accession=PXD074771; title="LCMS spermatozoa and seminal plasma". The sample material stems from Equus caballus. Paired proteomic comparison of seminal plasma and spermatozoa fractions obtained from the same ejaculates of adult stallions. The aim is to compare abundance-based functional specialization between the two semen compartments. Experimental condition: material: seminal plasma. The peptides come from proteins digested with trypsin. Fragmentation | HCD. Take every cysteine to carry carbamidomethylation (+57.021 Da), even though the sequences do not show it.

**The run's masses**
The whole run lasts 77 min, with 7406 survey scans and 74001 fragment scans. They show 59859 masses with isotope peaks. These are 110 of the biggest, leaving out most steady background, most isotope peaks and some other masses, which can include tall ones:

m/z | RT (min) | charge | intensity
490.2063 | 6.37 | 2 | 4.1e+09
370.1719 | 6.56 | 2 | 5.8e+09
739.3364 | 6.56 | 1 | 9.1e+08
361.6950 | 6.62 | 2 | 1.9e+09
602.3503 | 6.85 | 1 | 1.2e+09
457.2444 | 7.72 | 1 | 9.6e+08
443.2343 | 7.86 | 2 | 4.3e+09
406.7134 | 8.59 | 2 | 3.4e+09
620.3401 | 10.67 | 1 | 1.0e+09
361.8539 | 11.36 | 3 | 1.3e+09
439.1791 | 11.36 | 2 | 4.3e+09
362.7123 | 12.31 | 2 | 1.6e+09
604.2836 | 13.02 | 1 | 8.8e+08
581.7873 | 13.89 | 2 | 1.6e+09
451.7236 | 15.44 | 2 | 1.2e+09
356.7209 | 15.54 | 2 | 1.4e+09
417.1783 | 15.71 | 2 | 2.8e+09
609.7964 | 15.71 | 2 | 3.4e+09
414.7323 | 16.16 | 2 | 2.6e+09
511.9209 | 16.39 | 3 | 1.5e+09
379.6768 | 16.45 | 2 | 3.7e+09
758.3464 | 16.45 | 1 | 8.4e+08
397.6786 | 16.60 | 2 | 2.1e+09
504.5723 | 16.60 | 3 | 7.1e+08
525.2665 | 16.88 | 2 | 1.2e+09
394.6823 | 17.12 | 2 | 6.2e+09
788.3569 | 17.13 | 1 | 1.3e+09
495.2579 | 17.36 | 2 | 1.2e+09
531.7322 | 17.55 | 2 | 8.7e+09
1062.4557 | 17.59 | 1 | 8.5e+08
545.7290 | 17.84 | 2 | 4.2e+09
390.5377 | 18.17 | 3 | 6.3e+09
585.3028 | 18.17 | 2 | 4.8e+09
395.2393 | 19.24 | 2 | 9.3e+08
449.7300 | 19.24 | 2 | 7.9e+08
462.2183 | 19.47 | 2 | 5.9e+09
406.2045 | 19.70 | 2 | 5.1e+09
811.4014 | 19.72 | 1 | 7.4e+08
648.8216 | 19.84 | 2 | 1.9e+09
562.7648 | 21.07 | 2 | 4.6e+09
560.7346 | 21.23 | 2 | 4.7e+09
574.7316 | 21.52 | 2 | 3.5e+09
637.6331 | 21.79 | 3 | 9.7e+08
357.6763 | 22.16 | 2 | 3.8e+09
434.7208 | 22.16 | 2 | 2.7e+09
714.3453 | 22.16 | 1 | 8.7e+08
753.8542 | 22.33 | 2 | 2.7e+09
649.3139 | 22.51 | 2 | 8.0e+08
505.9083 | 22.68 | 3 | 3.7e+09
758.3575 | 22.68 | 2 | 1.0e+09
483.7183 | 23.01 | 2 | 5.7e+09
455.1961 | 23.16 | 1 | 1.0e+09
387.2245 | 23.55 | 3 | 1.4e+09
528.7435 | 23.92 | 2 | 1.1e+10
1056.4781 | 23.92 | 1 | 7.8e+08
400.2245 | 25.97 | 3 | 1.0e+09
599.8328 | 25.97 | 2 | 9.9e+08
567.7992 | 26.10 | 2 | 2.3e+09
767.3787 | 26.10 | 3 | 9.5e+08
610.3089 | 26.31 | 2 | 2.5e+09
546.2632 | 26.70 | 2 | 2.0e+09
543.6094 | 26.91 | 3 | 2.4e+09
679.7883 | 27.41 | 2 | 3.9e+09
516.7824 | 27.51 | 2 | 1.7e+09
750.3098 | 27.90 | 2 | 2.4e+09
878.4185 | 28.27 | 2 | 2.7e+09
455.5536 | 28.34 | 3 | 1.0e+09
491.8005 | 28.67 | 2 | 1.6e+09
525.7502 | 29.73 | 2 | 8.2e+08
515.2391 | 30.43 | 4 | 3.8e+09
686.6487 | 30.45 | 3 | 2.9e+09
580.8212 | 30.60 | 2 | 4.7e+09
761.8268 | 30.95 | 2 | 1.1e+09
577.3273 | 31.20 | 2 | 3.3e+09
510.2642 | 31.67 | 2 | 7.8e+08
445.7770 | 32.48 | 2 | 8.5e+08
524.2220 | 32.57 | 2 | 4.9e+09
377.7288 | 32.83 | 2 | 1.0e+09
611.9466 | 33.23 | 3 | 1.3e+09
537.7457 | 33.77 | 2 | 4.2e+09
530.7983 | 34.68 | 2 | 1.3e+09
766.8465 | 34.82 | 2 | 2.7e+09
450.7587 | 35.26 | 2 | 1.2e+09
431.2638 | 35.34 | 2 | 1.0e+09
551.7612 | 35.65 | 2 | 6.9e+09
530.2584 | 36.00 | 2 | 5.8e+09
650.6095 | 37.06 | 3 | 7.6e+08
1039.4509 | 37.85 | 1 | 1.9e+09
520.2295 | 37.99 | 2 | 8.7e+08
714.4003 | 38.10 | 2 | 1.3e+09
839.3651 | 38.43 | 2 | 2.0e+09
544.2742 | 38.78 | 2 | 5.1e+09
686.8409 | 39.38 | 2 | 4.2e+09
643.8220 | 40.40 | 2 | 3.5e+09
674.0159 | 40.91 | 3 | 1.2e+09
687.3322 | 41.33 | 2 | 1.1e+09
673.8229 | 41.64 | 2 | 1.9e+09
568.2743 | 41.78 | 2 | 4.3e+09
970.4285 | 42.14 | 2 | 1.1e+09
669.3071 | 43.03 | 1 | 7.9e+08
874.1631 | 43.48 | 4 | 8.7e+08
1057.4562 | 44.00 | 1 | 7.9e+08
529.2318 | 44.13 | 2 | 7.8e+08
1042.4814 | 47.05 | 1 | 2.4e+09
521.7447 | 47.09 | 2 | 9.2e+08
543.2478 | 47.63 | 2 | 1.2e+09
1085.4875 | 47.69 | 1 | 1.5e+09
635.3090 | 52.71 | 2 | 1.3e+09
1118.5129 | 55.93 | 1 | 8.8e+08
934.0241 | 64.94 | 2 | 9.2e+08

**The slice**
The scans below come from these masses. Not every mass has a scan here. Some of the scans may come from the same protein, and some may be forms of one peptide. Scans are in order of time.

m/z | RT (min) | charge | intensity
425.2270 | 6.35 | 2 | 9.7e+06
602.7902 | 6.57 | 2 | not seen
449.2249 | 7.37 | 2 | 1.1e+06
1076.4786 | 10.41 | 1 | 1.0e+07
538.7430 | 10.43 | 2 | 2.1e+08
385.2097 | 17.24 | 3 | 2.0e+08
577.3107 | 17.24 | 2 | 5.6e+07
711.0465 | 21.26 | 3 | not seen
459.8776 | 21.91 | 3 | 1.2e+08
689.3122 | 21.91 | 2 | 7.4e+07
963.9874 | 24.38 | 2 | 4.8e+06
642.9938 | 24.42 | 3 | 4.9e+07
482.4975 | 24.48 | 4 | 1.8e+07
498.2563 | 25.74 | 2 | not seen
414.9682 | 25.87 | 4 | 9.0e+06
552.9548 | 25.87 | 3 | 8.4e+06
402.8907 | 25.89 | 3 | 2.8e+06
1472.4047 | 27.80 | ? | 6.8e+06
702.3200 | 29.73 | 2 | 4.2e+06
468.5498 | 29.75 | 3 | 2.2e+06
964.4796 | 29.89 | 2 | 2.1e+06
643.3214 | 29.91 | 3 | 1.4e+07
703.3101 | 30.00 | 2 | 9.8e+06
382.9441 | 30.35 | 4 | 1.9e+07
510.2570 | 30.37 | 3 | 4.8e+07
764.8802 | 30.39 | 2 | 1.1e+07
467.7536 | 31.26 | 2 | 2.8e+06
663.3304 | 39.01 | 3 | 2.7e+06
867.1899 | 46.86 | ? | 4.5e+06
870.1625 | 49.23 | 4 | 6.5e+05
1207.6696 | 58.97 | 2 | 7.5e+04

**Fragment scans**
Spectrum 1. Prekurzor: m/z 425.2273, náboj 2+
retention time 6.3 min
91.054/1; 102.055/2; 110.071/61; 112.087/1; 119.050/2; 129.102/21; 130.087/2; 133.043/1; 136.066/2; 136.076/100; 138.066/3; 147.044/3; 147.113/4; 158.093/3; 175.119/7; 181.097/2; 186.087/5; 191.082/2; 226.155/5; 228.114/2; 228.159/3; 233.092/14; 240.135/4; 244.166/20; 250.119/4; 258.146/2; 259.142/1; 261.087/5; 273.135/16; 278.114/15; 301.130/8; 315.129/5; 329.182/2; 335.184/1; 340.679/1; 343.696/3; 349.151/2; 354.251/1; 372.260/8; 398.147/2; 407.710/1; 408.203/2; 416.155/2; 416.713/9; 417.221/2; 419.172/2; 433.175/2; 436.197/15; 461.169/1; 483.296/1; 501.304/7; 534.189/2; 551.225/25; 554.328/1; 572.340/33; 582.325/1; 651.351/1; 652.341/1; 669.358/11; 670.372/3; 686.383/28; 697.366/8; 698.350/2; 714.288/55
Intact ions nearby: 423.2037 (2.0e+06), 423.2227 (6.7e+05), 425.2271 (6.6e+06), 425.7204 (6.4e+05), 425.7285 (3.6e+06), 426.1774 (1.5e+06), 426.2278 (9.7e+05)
Best match: YNAEKPK
Estimated probability: 99%
Protein: Catalase (CAT, F7D854)
Marked peaks:
136.076 → imm. Y
572.340 → y5
686.383 → y6
129.102 → y1-H2O
244.166 → y2
278.114 → b2
669.358 → y6-NH3
416.713 → precursor-NH3 2+
372.260 → y3
501.304 → y4
261.087 → b2-NH3
315.129 → NAE internal
226.155 → y2-H2O
186.087 → NA internal
250.119 → a2
240.135 → EK-H2O internal
147.113 → y1
158.093 → NA-CO internal
343.696 → y6 2+
258.146 → EK internal
349.151 → b3
130.087 → y1-NH3
329.182 → AEK internal
102.055 → imm. E
483.296 → y4-H2O
335.184 → y6-NH3 2+
354.251 → y3-H2O
554.328 → y5-H2O
461.169 → b4-NH3

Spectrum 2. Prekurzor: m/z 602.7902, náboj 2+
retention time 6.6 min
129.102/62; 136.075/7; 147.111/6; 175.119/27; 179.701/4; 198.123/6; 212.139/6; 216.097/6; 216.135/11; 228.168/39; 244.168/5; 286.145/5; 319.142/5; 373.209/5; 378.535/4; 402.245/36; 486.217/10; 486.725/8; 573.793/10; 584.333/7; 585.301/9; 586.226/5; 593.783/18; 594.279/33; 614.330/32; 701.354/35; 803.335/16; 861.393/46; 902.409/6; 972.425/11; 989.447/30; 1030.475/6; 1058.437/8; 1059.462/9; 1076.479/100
Best match: KSQCSPDVQR
Estimated probability: 99%
Protein: Catalase (CAT, F7D854)
Marked peaks:
1076.479 → y9
861.393 → y7
402.245 → y3
701.354 → y6
594.279 → precursor-NH3 2+
614.330 → y5
989.447 → y8
175.119 → y1
593.783 → precursor-H2O 2+
803.335 → b7
216.135 → b2
972.425 → y8-NH3
486.217 → b4-H2O
1059.462 → y9-NH3
198.123 → b2-H2O
902.409 → b8
1030.475 → b9
216.097 → SQ internal
286.145 → y2-NH3

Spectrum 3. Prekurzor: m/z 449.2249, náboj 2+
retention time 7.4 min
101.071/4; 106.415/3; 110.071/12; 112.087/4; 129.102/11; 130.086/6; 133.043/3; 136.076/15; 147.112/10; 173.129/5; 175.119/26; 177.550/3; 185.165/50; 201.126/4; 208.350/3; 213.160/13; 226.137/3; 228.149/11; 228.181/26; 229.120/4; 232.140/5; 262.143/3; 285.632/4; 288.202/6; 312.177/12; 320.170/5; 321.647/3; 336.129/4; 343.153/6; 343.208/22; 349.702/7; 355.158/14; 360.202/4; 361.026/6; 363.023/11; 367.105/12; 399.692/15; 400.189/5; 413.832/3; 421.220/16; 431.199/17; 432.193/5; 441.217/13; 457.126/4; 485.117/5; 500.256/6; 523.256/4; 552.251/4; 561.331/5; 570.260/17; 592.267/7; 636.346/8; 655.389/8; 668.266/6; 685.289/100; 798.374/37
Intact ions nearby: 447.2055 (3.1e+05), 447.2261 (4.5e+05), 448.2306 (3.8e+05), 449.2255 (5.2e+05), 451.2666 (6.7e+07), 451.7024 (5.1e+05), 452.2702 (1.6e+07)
Best match: VLDEEHR
Estimated probability: 99%
Protein: Catalase (CAT, F7D854)
Marked peaks:
685.289 → y5
185.165 → a2
798.374 → y6
175.119 → y1
570.260 → y4
399.692 → y6 2+
213.160 → b2
441.217 → y3
312.177 → y2
110.071 → imm. H
343.153 → y5 2+
668.266 → y5-NH3
552.251 → y4-H2O
285.632 → y4 2+
229.120 → LD internal
112.087 → imm. R-NH3

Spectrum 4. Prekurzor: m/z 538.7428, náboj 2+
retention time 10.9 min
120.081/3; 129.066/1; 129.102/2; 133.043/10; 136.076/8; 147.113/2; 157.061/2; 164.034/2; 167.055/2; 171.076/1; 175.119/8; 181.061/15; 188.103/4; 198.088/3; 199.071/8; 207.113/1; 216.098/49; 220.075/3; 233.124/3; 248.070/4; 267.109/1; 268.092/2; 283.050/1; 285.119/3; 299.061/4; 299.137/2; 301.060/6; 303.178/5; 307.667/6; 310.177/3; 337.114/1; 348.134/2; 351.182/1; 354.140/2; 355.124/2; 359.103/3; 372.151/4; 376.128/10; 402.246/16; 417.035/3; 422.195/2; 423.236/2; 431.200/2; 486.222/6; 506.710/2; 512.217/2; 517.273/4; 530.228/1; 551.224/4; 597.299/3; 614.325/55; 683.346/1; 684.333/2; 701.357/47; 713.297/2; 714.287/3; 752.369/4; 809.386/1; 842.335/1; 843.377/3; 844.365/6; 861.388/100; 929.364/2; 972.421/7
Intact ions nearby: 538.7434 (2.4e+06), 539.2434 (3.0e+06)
Relative to scan 2, the neutral mass is about 128.09 Da lighter. Shared peaks include that scan's y1, y3, y5, y6 and y7.
Best match: SQCSPDVQR
Estimated probability: 99%
Protein: Catalase (CAT, F7D854)
Marked peaks:
861.388 → y7
614.325 → y5
216.098 → b2
701.357 → y6
402.246 → y3
376.128 → b3
133.043 → imm. C(cam)
175.119 → y1
199.071 → b2-NH3
972.421 → y8-NH3
307.667 → y5 2+
844.365 → y7-NH3
486.222 → y8-H2O 2+
303.178 → y2
248.070 → CS internal
517.273 → y4
188.103 → a2
220.075 → CS-CO internal
843.377 → y7-H2O
359.103 → b3-NH3
198.088 → b2-H2O
597.299 → y5-NH3
431.200 → y7 2+
348.134 → a3
684.333 → y6-NH3
422.195 → y7-H2O 2+
351.182 → y6 2+
683.346 → y6-H2O
530.228 → precursor-NH3 2+

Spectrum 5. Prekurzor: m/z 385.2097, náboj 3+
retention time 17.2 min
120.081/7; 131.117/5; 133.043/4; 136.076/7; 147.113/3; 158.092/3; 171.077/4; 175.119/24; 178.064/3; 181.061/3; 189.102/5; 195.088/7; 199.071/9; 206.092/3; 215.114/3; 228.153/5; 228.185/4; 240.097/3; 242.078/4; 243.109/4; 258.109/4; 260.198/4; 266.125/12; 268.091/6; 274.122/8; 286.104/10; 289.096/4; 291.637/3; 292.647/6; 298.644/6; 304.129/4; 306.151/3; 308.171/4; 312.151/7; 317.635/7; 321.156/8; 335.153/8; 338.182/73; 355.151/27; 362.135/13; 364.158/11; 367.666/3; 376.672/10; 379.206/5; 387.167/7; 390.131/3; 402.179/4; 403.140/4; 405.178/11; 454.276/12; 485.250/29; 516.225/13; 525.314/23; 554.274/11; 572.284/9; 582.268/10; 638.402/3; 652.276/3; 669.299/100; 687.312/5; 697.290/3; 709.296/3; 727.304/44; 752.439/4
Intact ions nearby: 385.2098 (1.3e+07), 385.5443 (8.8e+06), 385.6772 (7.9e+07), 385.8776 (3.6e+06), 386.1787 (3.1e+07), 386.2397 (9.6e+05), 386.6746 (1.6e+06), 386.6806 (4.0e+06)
Best match: LCQNIAGHLK
Estimated probability: 90%
Protein: Catalase (CAT, F7D854)
Marked peaks:
525.314 → y5
516.225 → b4
454.276 → y4
274.122 → b2
379.206 → precursor-H2O 3+
402.179 → b3
133.043 → imm. C(cam)
260.198 → y2
752.439 → y7
147.113 → y1
638.402 → y6

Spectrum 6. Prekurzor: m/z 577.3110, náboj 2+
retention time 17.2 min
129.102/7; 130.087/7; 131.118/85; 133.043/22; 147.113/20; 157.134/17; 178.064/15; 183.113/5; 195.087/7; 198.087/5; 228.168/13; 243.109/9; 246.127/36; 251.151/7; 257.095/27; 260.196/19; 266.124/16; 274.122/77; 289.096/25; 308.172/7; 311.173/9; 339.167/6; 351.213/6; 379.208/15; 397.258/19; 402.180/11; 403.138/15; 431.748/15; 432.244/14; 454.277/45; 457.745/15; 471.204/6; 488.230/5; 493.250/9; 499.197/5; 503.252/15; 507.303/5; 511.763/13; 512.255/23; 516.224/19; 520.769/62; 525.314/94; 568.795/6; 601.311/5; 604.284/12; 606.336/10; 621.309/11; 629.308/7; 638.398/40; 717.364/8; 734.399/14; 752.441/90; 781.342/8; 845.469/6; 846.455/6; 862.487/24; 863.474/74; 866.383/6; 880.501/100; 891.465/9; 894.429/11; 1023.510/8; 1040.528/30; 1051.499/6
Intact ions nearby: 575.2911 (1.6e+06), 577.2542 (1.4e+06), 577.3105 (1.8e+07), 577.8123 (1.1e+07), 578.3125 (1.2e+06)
The same neutral mass as scan 5, at another charge and at about the same time. Recurring here: that scan's b3, b4, y1, y2, y4, y5, y6 and y7.
Best match: LCQNIAGHLK
Estimated probability: 99%
Protein: Catalase (CAT, F7D854)
Marked peaks:
880.501 → y8
525.314 → y5
752.441 → y7
274.122 → b2
863.474 → y8-NH3
520.769 → y9 2+
454.277 → y4
638.398 → y6
246.127 → a2
1040.528 → y9
289.096 → CQ internal
512.255 → y9-NH3 2+
133.043 → imm. C(cam)
147.113 → y1
260.196 → y2
397.258 → y3
516.224 → b4
266.124 → AGH internal
379.208 → IAGH internal
403.138 → CQN internal
432.244 → y8-NH3 2+
894.429 → b8
402.180 → b3
243.109 → QN internal
1023.510 → y9-NH3
130.087 → y1-NH3
129.102 → y1-H2O
308.172 → GHL internal
629.308 → b5
251.151 → HL internal
195.087 → GH internal
568.795 → precursor-NH3 2+
488.230 → a4
601.311 → a5
499.197 → b4-NH3

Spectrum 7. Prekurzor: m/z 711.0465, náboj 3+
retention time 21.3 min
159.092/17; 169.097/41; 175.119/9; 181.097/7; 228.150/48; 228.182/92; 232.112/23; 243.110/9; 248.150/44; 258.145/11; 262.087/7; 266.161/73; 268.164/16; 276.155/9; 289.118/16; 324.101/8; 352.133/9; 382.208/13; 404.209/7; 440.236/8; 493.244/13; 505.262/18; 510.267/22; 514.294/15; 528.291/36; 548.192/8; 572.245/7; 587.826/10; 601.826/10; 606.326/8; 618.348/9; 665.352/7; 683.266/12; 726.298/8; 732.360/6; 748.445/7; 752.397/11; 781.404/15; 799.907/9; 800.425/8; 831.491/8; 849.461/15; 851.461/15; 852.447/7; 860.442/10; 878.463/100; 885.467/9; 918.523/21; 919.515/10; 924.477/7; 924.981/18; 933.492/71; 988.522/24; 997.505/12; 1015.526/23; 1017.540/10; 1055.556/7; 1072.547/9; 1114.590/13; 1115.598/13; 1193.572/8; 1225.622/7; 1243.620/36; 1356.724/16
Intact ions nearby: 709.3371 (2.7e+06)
Best match: HKPAVNQIEVHPYLTQEK
Estimated probability: 99%
Protein: Aldo-keto reductase family 1 member B1 (AKR1B1, A0A3Q2HCD2)
Marked peaks:
878.463 → y7
266.161 → b2
933.492 → y16 2+
248.150 → b2-H2O
169.097 → PA internal
1243.620 → y10
988.522 → y17-H2O 2+
1015.526 → y8
510.267 → PAVNQ internal
924.981 → y16-NH3 2+
505.262 → y4
1356.724 → y11
268.164 → PAV internal
781.404 → y6
849.461 → y14 2+
1115.598 → y9 13C
382.208 → y6-H2O 2+
1114.590 → y9
997.505 → y8-H2O
258.145 → y2-H2O
860.442 → y7-H2O
1017.540 → b9
799.907 → y13 2+
276.155 → y2
243.110 → NQ internal
618.348 → y5
404.209 → y3
1225.622 → y10-H2O
924.477 → y16-H2O 2+
732.360 → PYLTQE internal

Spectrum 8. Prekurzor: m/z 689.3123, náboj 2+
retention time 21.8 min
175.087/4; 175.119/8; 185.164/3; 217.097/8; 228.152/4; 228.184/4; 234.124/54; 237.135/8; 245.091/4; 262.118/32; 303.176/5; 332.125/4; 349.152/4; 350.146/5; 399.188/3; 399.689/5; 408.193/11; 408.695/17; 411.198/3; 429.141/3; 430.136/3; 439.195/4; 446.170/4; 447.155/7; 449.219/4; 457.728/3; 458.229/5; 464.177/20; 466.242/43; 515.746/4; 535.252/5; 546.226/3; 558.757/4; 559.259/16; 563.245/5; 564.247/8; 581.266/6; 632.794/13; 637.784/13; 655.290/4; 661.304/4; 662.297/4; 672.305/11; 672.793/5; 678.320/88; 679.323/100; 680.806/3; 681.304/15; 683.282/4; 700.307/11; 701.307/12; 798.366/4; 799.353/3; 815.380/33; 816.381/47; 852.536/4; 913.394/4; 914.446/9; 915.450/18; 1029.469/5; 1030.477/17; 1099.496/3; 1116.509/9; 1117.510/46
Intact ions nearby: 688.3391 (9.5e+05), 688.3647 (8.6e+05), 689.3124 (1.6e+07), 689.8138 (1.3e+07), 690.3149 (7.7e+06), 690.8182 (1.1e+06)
Best match: NFSDVHPDYGAR
Estimated probability: 99%
Protein: Catalase (CAT, F7D854)
Marked peaks:
678.320 → y6
234.124 → a2
466.242 → y4
815.380 → y7
262.118 → b2
464.177 → b4
408.193 → y7 2+
700.307 → b6
672.305 → a6
1116.509 → y10
914.446 → y8
237.135 → VH internal
175.119 → y1
564.247 → y5-NH3
447.155 → b4-NH3
581.266 → y5
350.146 → HPD internal
1029.469 → y9
563.245 → b5
535.252 → a5
303.176 → y3
446.170 → b4-H2O
558.757 → y10 2+
349.152 → b3
449.219 → y4-NH3
439.195 → SDVH internal
332.125 → b3-NH3
683.282 → b6-NH3
245.091 → b2-NH3
546.226 → b5-NH3
680.806 → precursor-NH3 2+
399.188 → b7 2+
457.728 → y8 2+

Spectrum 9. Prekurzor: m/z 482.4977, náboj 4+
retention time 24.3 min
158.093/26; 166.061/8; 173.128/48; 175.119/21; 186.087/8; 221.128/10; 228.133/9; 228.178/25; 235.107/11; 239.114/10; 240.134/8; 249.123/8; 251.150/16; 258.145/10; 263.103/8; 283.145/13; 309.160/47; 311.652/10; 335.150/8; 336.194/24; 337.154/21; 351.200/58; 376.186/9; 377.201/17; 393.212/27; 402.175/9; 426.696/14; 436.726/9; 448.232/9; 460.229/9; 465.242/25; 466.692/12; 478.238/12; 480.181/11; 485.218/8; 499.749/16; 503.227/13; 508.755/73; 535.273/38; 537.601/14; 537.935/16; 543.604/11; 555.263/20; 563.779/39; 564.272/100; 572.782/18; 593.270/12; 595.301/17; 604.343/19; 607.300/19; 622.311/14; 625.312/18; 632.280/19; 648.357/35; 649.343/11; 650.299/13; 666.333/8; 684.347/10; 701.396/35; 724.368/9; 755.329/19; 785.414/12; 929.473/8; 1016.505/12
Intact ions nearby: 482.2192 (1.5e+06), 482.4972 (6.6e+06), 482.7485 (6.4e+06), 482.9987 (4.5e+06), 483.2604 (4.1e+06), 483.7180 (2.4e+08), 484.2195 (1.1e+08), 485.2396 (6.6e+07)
Best match: NAIHTFVQSGSHLSATEK
Estimated probability: 99%
Protein: Catalase (CAT, F7D854)
Marked peaks:
564.272 → y11-NH3 2+
508.755 → y10 2+
563.779 → y11-H2O 2+
535.273 → y5
648.357 → y6
393.212 → y7 2+
158.093 → a2
465.242 → y9 2+
572.782 → y11 2+
377.201 → y3
499.749 → b9 2+
251.150 → IH internal
622.311 → y12 2+
1016.505 → y10
785.414 → y7
478.238 → precursor-NH3 4+
543.604 → y15 3+
221.128 → TF-CO internal
684.347 → b6
239.114 → HT internal
258.145 → y2-H2O
448.232 → y4
436.726 → y8 2+
228.133 → VQ internal
929.473 → y9
666.333 → b6-H2O
249.123 → TF internal
186.087 → b2

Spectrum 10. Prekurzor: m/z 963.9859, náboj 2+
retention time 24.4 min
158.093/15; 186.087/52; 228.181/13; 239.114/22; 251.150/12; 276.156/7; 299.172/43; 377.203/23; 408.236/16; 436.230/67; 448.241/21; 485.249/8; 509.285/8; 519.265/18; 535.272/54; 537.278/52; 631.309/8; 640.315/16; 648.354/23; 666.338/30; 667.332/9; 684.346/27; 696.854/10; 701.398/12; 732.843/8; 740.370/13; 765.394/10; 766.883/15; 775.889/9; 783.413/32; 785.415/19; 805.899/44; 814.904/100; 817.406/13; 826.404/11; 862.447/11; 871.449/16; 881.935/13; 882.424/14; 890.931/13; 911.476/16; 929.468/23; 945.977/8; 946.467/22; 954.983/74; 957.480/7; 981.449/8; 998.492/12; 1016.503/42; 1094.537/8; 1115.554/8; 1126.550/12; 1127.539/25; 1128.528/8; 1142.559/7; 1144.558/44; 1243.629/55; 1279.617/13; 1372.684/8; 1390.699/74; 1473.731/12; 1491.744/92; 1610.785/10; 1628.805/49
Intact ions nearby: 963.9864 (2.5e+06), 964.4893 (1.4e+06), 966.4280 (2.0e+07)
Same neutral mass as scan 9, in a different charge state and at about the same time. The peaks in common include scan 9's b6, y3, y4, y5, y6, y7, y9 and y10.
Best match: NAIHTFVQSGSHLSATEK
Estimated probability: 99%
Protein: Catalase (CAT, F7D854)
Marked peaks:
814.904 → y15 2+
1491.744 → y14
954.983 → precursor-H2O 2+
1390.699 → y13
436.230 → b4
1243.629 → y12
535.272 → y5
186.087 → b2
537.278 → b5
1628.805 → y15
1144.558 → y11
805.899 → y15-H2O 2+
299.172 → b3
1016.503 → y10
783.413 → b7
666.338 → b6-H2O
684.346 → b6
1127.539 → y11-NH3
648.354 → y6
377.203 → y3
929.468 → y9
239.114 → HT internal
448.241 → y4
785.415 → y7
519.265 → b5-H2O
640.315 → b12 2+
871.449 → y16 2+
408.236 → a4
911.476 → b8
766.883 → b15-H2O 2+
158.093 → a2
882.424 → b17-NH3 2+
890.931 → b17 2+
881.935 → b17-H2O 2+
817.406 → b16-H2O 2+
1279.617 → b12
740.370 → b14 2+
1473.731 → y14-H2O
251.150 → IH internal
1126.550 → y11-H2O
862.447 → y16-H2O 2+
1610.785 → y15-H2O
696.854 → b13 2+
775.889 → b15 2+
1372.684 → y13-H2O
485.249 → HTFV internal
509.285 → a5
631.309 → b12-H2O 2+
276.156 → y2
1142.559 → b11

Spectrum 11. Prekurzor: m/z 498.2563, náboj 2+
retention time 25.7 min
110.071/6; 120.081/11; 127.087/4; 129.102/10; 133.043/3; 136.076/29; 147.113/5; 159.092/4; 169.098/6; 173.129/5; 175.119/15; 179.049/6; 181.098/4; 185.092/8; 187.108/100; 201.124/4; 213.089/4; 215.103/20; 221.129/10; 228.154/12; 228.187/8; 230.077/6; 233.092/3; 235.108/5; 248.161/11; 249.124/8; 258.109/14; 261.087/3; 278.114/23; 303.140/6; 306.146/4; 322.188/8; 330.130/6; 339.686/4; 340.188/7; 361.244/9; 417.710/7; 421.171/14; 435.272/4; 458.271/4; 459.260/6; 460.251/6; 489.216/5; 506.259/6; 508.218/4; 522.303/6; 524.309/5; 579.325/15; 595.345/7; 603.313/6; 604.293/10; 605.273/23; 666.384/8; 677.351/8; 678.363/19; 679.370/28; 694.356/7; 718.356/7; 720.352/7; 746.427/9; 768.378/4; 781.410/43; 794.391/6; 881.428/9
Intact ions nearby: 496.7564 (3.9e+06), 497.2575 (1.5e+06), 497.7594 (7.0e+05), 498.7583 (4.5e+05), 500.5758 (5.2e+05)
Best match: DVDAAYITK
Estimated probability: 99%
Protein: Keratin, type II cytoskeletal 1 (KRT1, F7B7X0) (or a close relative)
Marked peaks:
187.108 → a2
781.410 → y7
136.076 → imm. Y
215.103 → b2
421.171 → DAAY internal
258.109 → DAA internal
248.161 → y2
129.102 → y1-H2O
361.244 → y3
666.384 → y6
595.345 → y5
330.130 → b3
147.113 → y1
524.309 → y4
306.146 → AAY internal

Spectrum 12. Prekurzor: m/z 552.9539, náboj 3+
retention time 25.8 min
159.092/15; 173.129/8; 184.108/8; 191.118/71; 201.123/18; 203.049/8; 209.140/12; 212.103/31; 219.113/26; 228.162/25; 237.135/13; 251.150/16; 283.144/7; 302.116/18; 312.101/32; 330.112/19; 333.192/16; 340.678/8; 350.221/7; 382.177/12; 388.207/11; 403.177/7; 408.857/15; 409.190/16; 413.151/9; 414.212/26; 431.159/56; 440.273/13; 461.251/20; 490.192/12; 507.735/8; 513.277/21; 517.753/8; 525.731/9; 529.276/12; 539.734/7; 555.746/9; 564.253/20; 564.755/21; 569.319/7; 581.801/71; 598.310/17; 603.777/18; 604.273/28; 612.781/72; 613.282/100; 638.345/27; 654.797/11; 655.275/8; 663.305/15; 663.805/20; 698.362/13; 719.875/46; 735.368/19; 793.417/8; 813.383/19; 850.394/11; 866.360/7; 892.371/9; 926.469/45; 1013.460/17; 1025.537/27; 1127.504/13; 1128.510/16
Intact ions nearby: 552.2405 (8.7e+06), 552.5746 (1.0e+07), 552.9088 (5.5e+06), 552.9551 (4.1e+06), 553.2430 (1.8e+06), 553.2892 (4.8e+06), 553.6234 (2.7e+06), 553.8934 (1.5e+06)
Best match: AFYLHVLDEEHRK
Estimated probability: 99%
Protein: Catalase (CAT, F7D854)
Marked peaks:
581.801 → y9 2+
191.118 → a2
719.875 → y11 2+
926.469 → y7
1025.537 → y8
638.345 → y10 2+
219.113 → b2
414.212 → YLH internal
513.277 → y8 2+
813.383 → y6
440.273 → y3
698.362 → y5
382.177 → b3
529.276 → y12 3+
793.417 → y12 2+
340.678 → y5-H2O 2+
569.319 → y4
350.221 → LHV internal

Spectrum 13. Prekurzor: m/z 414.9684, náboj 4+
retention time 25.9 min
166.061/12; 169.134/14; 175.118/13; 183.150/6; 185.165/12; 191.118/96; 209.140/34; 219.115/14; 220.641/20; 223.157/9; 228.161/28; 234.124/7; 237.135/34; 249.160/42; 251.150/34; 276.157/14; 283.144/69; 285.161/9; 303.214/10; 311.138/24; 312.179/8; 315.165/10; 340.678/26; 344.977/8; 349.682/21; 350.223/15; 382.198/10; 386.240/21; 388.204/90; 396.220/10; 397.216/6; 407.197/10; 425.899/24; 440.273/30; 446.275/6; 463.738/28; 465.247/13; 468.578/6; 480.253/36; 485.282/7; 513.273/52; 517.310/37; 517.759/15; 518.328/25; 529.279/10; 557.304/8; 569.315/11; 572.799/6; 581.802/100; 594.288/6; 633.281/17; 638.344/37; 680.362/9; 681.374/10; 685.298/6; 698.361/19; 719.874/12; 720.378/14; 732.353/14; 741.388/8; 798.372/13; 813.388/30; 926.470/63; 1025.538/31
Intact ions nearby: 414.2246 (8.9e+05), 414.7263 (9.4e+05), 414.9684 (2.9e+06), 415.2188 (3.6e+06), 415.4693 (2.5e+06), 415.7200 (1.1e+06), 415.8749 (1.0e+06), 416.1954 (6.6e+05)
The same neutral mass as scan 12, in a different charge state and at about the same time. The peaks in common include that scan's y6, y7, y8, y8 2+, y9 2+, y10 2+, y11 2+ and y12 3+.
Best match: AFYLHVLDEEHRK
Estimated probability: 99%
Protein: Catalase (CAT, F7D854)
Marked peaks:
581.802 → y9 2+
191.118 → a2
388.204 → y9 3+
283.144 → FY-CO internal
926.470 → y7
513.273 → y8 2+
638.344 → y10 2+
480.253 → b8 2+
209.140 → HV-CO internal
251.150 → LH internal
237.135 → HV internal
1025.538 → y8
813.388 → y6
440.273 → y3
463.738 → y7 2+
340.678 → y5-H2O 2+
425.899 → y10 3+
311.138 → FY internal
349.682 → y5 2+
220.641 → y3 2+
698.361 → y5
276.157 → y4-H2O 2+
219.115 → b2
720.378 → y11 2+ 13C
465.247 → HVLD internal
719.874 → y11 2+
569.315 → y4
529.279 → y12 3+
303.214 → y2
407.197 → y6 2+
285.161 → y4 2+
223.157 → LH-CO internal
572.799 → y9-H2O 2+

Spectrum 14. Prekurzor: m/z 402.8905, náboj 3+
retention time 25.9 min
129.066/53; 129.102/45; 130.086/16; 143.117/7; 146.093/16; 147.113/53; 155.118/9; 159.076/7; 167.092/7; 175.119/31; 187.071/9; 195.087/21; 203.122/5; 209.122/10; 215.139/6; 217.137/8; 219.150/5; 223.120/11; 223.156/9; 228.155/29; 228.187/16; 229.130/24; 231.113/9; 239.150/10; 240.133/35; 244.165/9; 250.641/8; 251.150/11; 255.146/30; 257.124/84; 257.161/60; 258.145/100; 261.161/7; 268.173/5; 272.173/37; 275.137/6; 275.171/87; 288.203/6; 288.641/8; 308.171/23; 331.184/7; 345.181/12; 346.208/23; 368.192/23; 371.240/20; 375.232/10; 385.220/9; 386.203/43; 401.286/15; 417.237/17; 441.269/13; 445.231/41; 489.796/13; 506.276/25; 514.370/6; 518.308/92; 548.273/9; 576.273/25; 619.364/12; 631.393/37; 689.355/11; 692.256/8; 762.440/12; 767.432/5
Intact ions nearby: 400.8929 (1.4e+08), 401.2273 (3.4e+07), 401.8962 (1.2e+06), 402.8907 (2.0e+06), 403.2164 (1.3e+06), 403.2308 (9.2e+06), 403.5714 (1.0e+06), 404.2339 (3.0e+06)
Best match: GHLHMLFVPR
Estimated probability: 99%
Protein: Lymphocyte antigen 96 (LY96, F6SZC9)
Marked peaks:
518.308 → y4
445.231 → b4
631.393 → y5
272.173 → y2
175.119 → y1
255.146 → y2-NH3
576.273 → b5
308.171 → b3
195.087 → b2
371.240 → y3
417.237 → a4
762.440 → y6
345.181 → b6 2+
689.355 → b6
223.120 → b4 2+
548.273 → a5
288.641 → b5 2+
167.092 → a2

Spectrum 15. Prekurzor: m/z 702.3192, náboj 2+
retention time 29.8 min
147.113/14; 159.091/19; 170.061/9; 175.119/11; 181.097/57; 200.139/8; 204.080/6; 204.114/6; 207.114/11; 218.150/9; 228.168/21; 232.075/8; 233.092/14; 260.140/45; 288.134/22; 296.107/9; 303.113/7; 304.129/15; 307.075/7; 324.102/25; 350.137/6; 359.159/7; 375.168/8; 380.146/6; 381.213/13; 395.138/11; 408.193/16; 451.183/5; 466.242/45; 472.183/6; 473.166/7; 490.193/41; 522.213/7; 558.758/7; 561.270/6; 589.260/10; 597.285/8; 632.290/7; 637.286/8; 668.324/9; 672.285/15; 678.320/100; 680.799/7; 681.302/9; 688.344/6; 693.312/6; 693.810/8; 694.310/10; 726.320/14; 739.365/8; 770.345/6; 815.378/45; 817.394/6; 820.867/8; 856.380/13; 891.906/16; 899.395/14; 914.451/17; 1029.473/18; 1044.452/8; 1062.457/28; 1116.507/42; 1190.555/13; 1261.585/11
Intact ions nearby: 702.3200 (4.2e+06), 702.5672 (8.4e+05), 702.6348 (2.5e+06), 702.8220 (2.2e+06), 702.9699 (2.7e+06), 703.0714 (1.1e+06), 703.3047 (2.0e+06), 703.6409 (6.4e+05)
Relative to scan 8, this peptide measures about 26.01 Da heavier. Recurring here: scan 8's y4, y6, y7, y7 2+, y8, y9, y10 and y10 2+. Shifted by that mass: scan 8's b2 to 288.134, b3 to 375.168, b4 to 490.193, b5 to 589.260, b6 to 726.320.
Best match: [+26.0157]-NFSDVHPDYGAR
Estimated probability: 85%
Protein: Catalase (CAT, F7D854)
Marked peaks:
678.320 → y6
466.242 → y4
815.378 → y7
260.140 → a2
1116.507 → y10
490.193 → b4
288.134 → b2
1029.473 → y9
914.451 → y8
408.193 → y7 2+
726.320 → b6
175.119 → y1
694.310 → precursor-NH3 2+ 13C
589.260 → b5
375.168 → b3
693.810 → precursor-NH3 2+
473.166 → b4-NH3
558.758 → y10 2+
632.290 → y11 2+
472.183 → b4-H2O
561.270 → a5
693.312 → precursor-H2O 2+
350.137 → FSD internal

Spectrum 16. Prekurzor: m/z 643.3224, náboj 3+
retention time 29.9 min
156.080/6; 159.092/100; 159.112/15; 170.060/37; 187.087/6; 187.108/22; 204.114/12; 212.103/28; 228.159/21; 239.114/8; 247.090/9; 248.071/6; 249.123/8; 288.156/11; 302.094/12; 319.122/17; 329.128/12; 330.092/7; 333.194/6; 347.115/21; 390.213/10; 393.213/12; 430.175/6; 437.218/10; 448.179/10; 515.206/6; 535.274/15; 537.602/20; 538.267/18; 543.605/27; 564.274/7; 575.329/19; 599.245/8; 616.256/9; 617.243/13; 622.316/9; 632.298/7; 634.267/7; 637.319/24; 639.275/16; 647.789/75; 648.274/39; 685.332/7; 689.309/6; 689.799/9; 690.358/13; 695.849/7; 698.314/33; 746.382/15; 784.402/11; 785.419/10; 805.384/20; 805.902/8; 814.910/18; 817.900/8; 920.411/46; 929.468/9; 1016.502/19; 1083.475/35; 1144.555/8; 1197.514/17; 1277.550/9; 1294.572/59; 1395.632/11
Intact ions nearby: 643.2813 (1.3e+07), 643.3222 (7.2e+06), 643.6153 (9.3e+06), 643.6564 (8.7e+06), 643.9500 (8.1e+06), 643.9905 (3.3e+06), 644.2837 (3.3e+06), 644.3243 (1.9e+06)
Relative to scan 9, this peptide measures about 0.98 Da heavier. Recurring here: scan 9's y5, y7, y7 2+, y9, y10, y12 2+ and y15 3+. Shifted by that mass: scan 9's b6 to 685.332.
Best match: N[+0.9840]AIHTFVQSGSHLSATEK
Estimated probability: 95%
Protein: Catalase (CAT, F7D854)
Marked peaks:
543.605 → y15 3+
637.319 → precursor-H2O 3+
1016.502 → y10
814.910 → y15 2+
538.267 → b5
746.382 → y14 2+
535.274 → y5
393.213 → y7 2+
784.402 → b7
785.419 → y7
437.218 → b4
622.316 → y12 2+
929.468 → y9
1144.555 → y11
817.900 → b16-H2O 2+
805.902 → y15-H2O 2+
695.849 → y13 2+
685.332 → b6
632.298 → b12-NH3 2+
564.274 → y11-NH3 2+

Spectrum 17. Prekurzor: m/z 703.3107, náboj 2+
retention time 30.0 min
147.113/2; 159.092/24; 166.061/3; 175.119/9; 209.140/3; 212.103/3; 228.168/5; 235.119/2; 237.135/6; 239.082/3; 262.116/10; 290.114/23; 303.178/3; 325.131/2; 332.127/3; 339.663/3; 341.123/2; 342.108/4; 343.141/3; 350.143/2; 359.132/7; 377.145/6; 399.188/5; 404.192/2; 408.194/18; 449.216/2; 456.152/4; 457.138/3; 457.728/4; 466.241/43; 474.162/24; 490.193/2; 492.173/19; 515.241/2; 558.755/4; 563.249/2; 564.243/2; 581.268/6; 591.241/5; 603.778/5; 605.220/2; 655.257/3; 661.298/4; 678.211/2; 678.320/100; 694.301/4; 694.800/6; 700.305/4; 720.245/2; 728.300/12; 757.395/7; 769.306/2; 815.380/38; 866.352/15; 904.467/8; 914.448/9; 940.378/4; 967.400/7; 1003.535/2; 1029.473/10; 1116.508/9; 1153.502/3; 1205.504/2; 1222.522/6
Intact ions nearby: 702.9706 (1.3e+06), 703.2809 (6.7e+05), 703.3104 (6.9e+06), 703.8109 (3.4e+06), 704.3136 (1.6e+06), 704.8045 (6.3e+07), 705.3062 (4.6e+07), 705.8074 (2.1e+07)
Compared with scan 8, this peptide measures about 28.00 Da heavier. Recurring here: scan 8's y6, y7, y7 2+, y8, y8 2+, y9, y10 and y10 2+. Moved by the same mass: scan 8's b2 to 290.114, b3 to 377.145, b4 to 492.173, b5 to 591.241, b6 to 728.300.
Best match: [+27.9949]-NFSDVHPDYGAR
Estimated probability: 90%
Protein: Catalase (CAT, F7D854)
Marked peaks:
678.320 → y6
466.241 → y4
815.380 → y7
474.162 → b4-H2O
290.114 → b2
492.173 → b4
408.194 → y7 2+
728.300 → b6
262.116 → a2
1029.473 → y9
914.448 → y8
175.119 → y1
1116.508 → y10
359.132 → b3-H2O
581.268 → y5
237.135 → VH internal
694.800 → precursor-NH3 2+
377.145 → b3
591.241 → b5
399.188 → y7-H2O 2+
694.301 → precursor-H2O 2+
940.378 → b8
558.755 → y10 2+
457.728 → y8 2+
661.298 → y6-NH3
700.305 → a6
303.178 → y3
209.140 → VH-CO internal
339.663 → y6 2+
350.143 → HPD internal
564.243 → y5-NH3
449.216 → y4-NH3
515.241 → y9 2+
235.119 → HP internal
563.249 → a5

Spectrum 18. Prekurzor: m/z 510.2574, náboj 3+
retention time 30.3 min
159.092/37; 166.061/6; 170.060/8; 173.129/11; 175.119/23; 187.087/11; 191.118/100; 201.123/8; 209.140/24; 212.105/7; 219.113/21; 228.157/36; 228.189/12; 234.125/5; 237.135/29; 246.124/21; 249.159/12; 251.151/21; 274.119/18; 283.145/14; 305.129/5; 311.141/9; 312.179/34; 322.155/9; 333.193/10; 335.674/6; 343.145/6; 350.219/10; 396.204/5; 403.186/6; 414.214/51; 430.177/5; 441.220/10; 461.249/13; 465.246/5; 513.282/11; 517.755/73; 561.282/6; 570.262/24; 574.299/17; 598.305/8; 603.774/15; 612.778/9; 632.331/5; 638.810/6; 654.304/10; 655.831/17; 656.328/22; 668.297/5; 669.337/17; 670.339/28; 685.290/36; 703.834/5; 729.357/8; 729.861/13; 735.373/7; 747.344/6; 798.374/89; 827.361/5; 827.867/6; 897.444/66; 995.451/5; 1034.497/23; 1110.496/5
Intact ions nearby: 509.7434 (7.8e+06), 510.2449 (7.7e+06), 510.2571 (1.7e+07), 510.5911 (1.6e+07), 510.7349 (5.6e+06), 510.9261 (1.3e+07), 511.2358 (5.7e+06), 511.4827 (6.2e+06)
Relative to scan 12, the neutral mass is about 128.09 Da lighter. Recurring here: that scan's b2. Shifted by that mass: that scan's y3 to 312.179 (y2 here), y4 to 441.220 (y3 here), y5 to 570.262 (y4 here), y6 to 685.290 (y5 here), y7 to 798.374 (y6 here).
Best match: AFYLHVLDEEHR
Estimated probability: 99%
Protein: Catalase (CAT, F7D854)
Marked peaks:
191.118 → a2
798.374 → y6
517.755 → y8 2+
897.444 → y7
414.214 → YLH internal
685.290 → y5
312.179 → y2
237.135 → HV internal
209.140 → HV-CO internal
570.262 → y4
1034.497 → y8
175.119 → y1
656.328 → y10 2+ 13C
219.113 → b2
251.151 → LH internal
655.831 → y10 2+
574.299 → y9 2+
283.145 → FY-CO internal
729.861 → y11 2+ 13C
513.282 → YLHV internal
441.220 → y3
350.219 → LHV internal
311.141 → FY internal
729.357 → y11 2+
212.105 → y3-H2O 2+
561.282 → FYLH internal
343.145 → y5 2+
465.246 → HVLD internal

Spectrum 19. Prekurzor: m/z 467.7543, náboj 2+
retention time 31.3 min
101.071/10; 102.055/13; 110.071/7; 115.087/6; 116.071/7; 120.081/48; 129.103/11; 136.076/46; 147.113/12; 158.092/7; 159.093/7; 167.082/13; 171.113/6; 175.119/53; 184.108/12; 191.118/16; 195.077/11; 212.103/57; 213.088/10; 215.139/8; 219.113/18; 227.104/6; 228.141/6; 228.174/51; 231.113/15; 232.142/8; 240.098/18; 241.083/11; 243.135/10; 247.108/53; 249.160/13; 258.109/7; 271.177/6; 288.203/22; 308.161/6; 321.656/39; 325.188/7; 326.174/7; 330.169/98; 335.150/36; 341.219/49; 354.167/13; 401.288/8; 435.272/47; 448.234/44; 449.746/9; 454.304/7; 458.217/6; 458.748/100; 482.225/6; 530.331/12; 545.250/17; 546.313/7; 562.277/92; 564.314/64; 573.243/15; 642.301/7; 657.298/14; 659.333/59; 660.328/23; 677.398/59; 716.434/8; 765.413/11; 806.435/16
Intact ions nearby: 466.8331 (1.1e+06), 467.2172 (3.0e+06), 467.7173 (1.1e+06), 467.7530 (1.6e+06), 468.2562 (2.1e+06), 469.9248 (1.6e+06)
Best match: QEIEFLR
Estimated probability: 70%
Next best: QELEFLR 30%
I/L variants: identical fragment masses.
Protein: Keratin, type II cytoskeletal 1 (KRT1, F7B7X0) (or a close relative)
Marked peaks, assuming the first:
458.748 → precursor-H2O 2+
564.314 → y4
677.398 → y5
175.119 → y1
120.081 → imm. F
435.272 → y3
288.203 → y2
240.098 → b2-H2O
806.435 → y6
354.167 → b3-NH3
102.055 → imm. E
241.083 → b2-NH3
101.071 → a1
158.092 → y1-NH3
258.109 → b2
271.177 → y2-NH3
482.225 → b4-H2O

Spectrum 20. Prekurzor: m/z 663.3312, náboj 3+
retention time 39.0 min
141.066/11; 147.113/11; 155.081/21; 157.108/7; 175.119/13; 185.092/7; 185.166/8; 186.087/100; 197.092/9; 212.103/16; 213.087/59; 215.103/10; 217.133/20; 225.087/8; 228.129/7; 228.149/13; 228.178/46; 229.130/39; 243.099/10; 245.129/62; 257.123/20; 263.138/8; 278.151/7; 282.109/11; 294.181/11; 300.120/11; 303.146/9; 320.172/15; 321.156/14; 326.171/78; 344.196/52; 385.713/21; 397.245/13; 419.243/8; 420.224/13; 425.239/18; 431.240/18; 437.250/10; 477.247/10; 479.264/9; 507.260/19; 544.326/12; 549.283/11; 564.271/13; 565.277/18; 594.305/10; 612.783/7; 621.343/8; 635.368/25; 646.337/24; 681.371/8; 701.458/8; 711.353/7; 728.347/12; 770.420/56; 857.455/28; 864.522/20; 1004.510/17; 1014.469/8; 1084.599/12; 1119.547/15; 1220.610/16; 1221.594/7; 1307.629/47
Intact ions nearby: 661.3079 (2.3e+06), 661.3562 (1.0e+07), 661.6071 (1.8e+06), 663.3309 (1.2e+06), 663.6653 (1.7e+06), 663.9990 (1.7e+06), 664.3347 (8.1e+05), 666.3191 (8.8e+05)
Best match: GAGAPDLVSTDFSPELHFK
Estimated probability: 99%
Protein: Isthmin 2 (ISM2, F7C8U9)
Marked peaks:
186.087 → b3
326.171 → PDL internal
770.420 → y6
1307.629 → y11
229.130 → a4
857.455 → y7
385.713 → y6 2+
257.123 → b4
425.239 → PDLV internal
431.240 → y3
1004.510 → y8
1119.547 → y9
420.224 → y7-H2O 2+
544.326 → y4
294.181 → y2
147.113 → y1
477.247 → PELH internal

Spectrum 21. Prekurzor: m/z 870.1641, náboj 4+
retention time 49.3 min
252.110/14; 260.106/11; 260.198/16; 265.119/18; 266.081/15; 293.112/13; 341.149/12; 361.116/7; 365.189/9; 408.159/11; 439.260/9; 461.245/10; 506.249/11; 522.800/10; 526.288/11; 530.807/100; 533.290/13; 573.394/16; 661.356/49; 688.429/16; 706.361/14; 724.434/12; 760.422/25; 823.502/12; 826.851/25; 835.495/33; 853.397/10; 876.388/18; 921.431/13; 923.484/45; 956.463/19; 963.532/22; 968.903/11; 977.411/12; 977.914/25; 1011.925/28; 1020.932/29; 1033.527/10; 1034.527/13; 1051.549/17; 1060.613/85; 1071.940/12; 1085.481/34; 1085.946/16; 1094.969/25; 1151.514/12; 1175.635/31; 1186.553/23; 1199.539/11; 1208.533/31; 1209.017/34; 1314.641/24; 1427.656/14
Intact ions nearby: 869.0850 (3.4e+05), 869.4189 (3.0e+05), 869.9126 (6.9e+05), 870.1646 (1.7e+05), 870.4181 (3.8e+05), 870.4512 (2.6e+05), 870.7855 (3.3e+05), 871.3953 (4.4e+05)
Best match: not identified

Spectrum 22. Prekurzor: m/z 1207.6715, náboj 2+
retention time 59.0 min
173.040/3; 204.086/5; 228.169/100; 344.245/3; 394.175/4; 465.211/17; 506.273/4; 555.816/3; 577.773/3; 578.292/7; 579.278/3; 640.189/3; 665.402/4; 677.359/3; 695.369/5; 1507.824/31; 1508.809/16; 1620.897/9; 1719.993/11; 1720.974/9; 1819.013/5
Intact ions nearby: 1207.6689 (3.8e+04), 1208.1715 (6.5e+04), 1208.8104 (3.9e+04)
Best match: EPGQALVVLPLTITTDFIPSFR
Estimated probability: 60%
Protein: Complement C3 (C3, A0A9L0RG95), if the peptide is right
Marked peaks:
1507.824 → y13
465.211 → b5-H2O
1719.993 → y15
1620.897 → y14
578.292 → b6-H2O
1819.013 → y16
695.369 → b7
506.273 → y4
394.175 → b4-H2O
677.359 → b7-H2O
579.278 → b6-NH3

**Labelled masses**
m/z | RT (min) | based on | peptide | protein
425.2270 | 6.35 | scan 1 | YNAEKPK | CAT
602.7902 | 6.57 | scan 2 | KSQCSPDVQR | CAT
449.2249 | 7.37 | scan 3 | VLDEEHR | CAT
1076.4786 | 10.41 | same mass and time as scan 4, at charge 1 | SQCSPDVQR | CAT
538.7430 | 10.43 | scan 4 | SQCSPDVQR | CAT
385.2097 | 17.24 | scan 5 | LCQNIAGHLK | CAT
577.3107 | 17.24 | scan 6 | LCQNIAGHLK | CAT
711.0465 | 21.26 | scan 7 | HKPAVNQIEVHPYLTQEK | AKR1B1
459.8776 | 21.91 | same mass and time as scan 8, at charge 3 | NFSDVHPDYGAR | CAT
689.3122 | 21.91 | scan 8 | NFSDVHPDYGAR | CAT
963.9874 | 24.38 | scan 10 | NAIHTFVQSGSHLSATEK | CAT
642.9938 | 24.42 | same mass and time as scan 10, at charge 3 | NAIHTFVQSGSHLSATEK | CAT
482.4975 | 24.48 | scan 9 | NAIHTFVQSGSHLSATEK | CAT
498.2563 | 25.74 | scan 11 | DVDAAYITK | KRT1 (or a close relative)
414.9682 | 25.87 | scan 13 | AFYLHVLDEEHRK | CAT
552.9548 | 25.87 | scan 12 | AFYLHVLDEEHRK | CAT
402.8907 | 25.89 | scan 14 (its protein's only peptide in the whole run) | GHLHMLFVPR | LY96 (rests on one peptide)
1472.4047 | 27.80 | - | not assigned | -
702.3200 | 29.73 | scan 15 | [+26.0157]-NFSDVHPDYGAR | CAT
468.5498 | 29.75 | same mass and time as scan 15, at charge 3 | [+26.0157]-NFSDVHPDYGAR | CAT
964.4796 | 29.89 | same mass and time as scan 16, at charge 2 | N[+0.9840]AIHTFVQSGSHLSATEK | CAT
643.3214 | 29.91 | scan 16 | N[+0.9840]AIHTFVQSGSHLSATEK | CAT
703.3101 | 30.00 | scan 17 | [+27.9949]-NFSDVHPDYGAR | CAT
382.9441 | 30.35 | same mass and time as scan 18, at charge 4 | AFYLHVLDEEHR | CAT
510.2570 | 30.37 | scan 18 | AFYLHVLDEEHR | CAT
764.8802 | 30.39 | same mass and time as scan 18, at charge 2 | AFYLHVLDEEHR | CAT
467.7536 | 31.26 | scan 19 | QEIEFLR (I or L uncertain) | KRT1 (or a close relative)
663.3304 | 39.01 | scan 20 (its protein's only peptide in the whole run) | GAGAPDLVSTDFSPELHFK | ISM2 (rests on one peptide)
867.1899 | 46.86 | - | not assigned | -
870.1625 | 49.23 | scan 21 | not assigned | -
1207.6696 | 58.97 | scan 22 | EPGQALVVLPLTITTDFIPSFR (uncertain) | Complement C3 (A0A9L0RG95), if the peptide is right

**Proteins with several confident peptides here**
- Scans 1, 2, 3, 4, 5, 6, 8, 9, 10, 12, 13, 15, 16, 17 and 18: 9 peptides of Catalase (CAT, F7D854). These scans cover residues 458-467, 481-493, 495-504, 517-528 and 536-560 of its 563 residues.
- Scans 11 and 19: 2 peptides of Keratin, type II cytoskeletal 1 (KRT1, F7B7X0). These scans cover residues 281-289 and 301-307 of its 606 residues.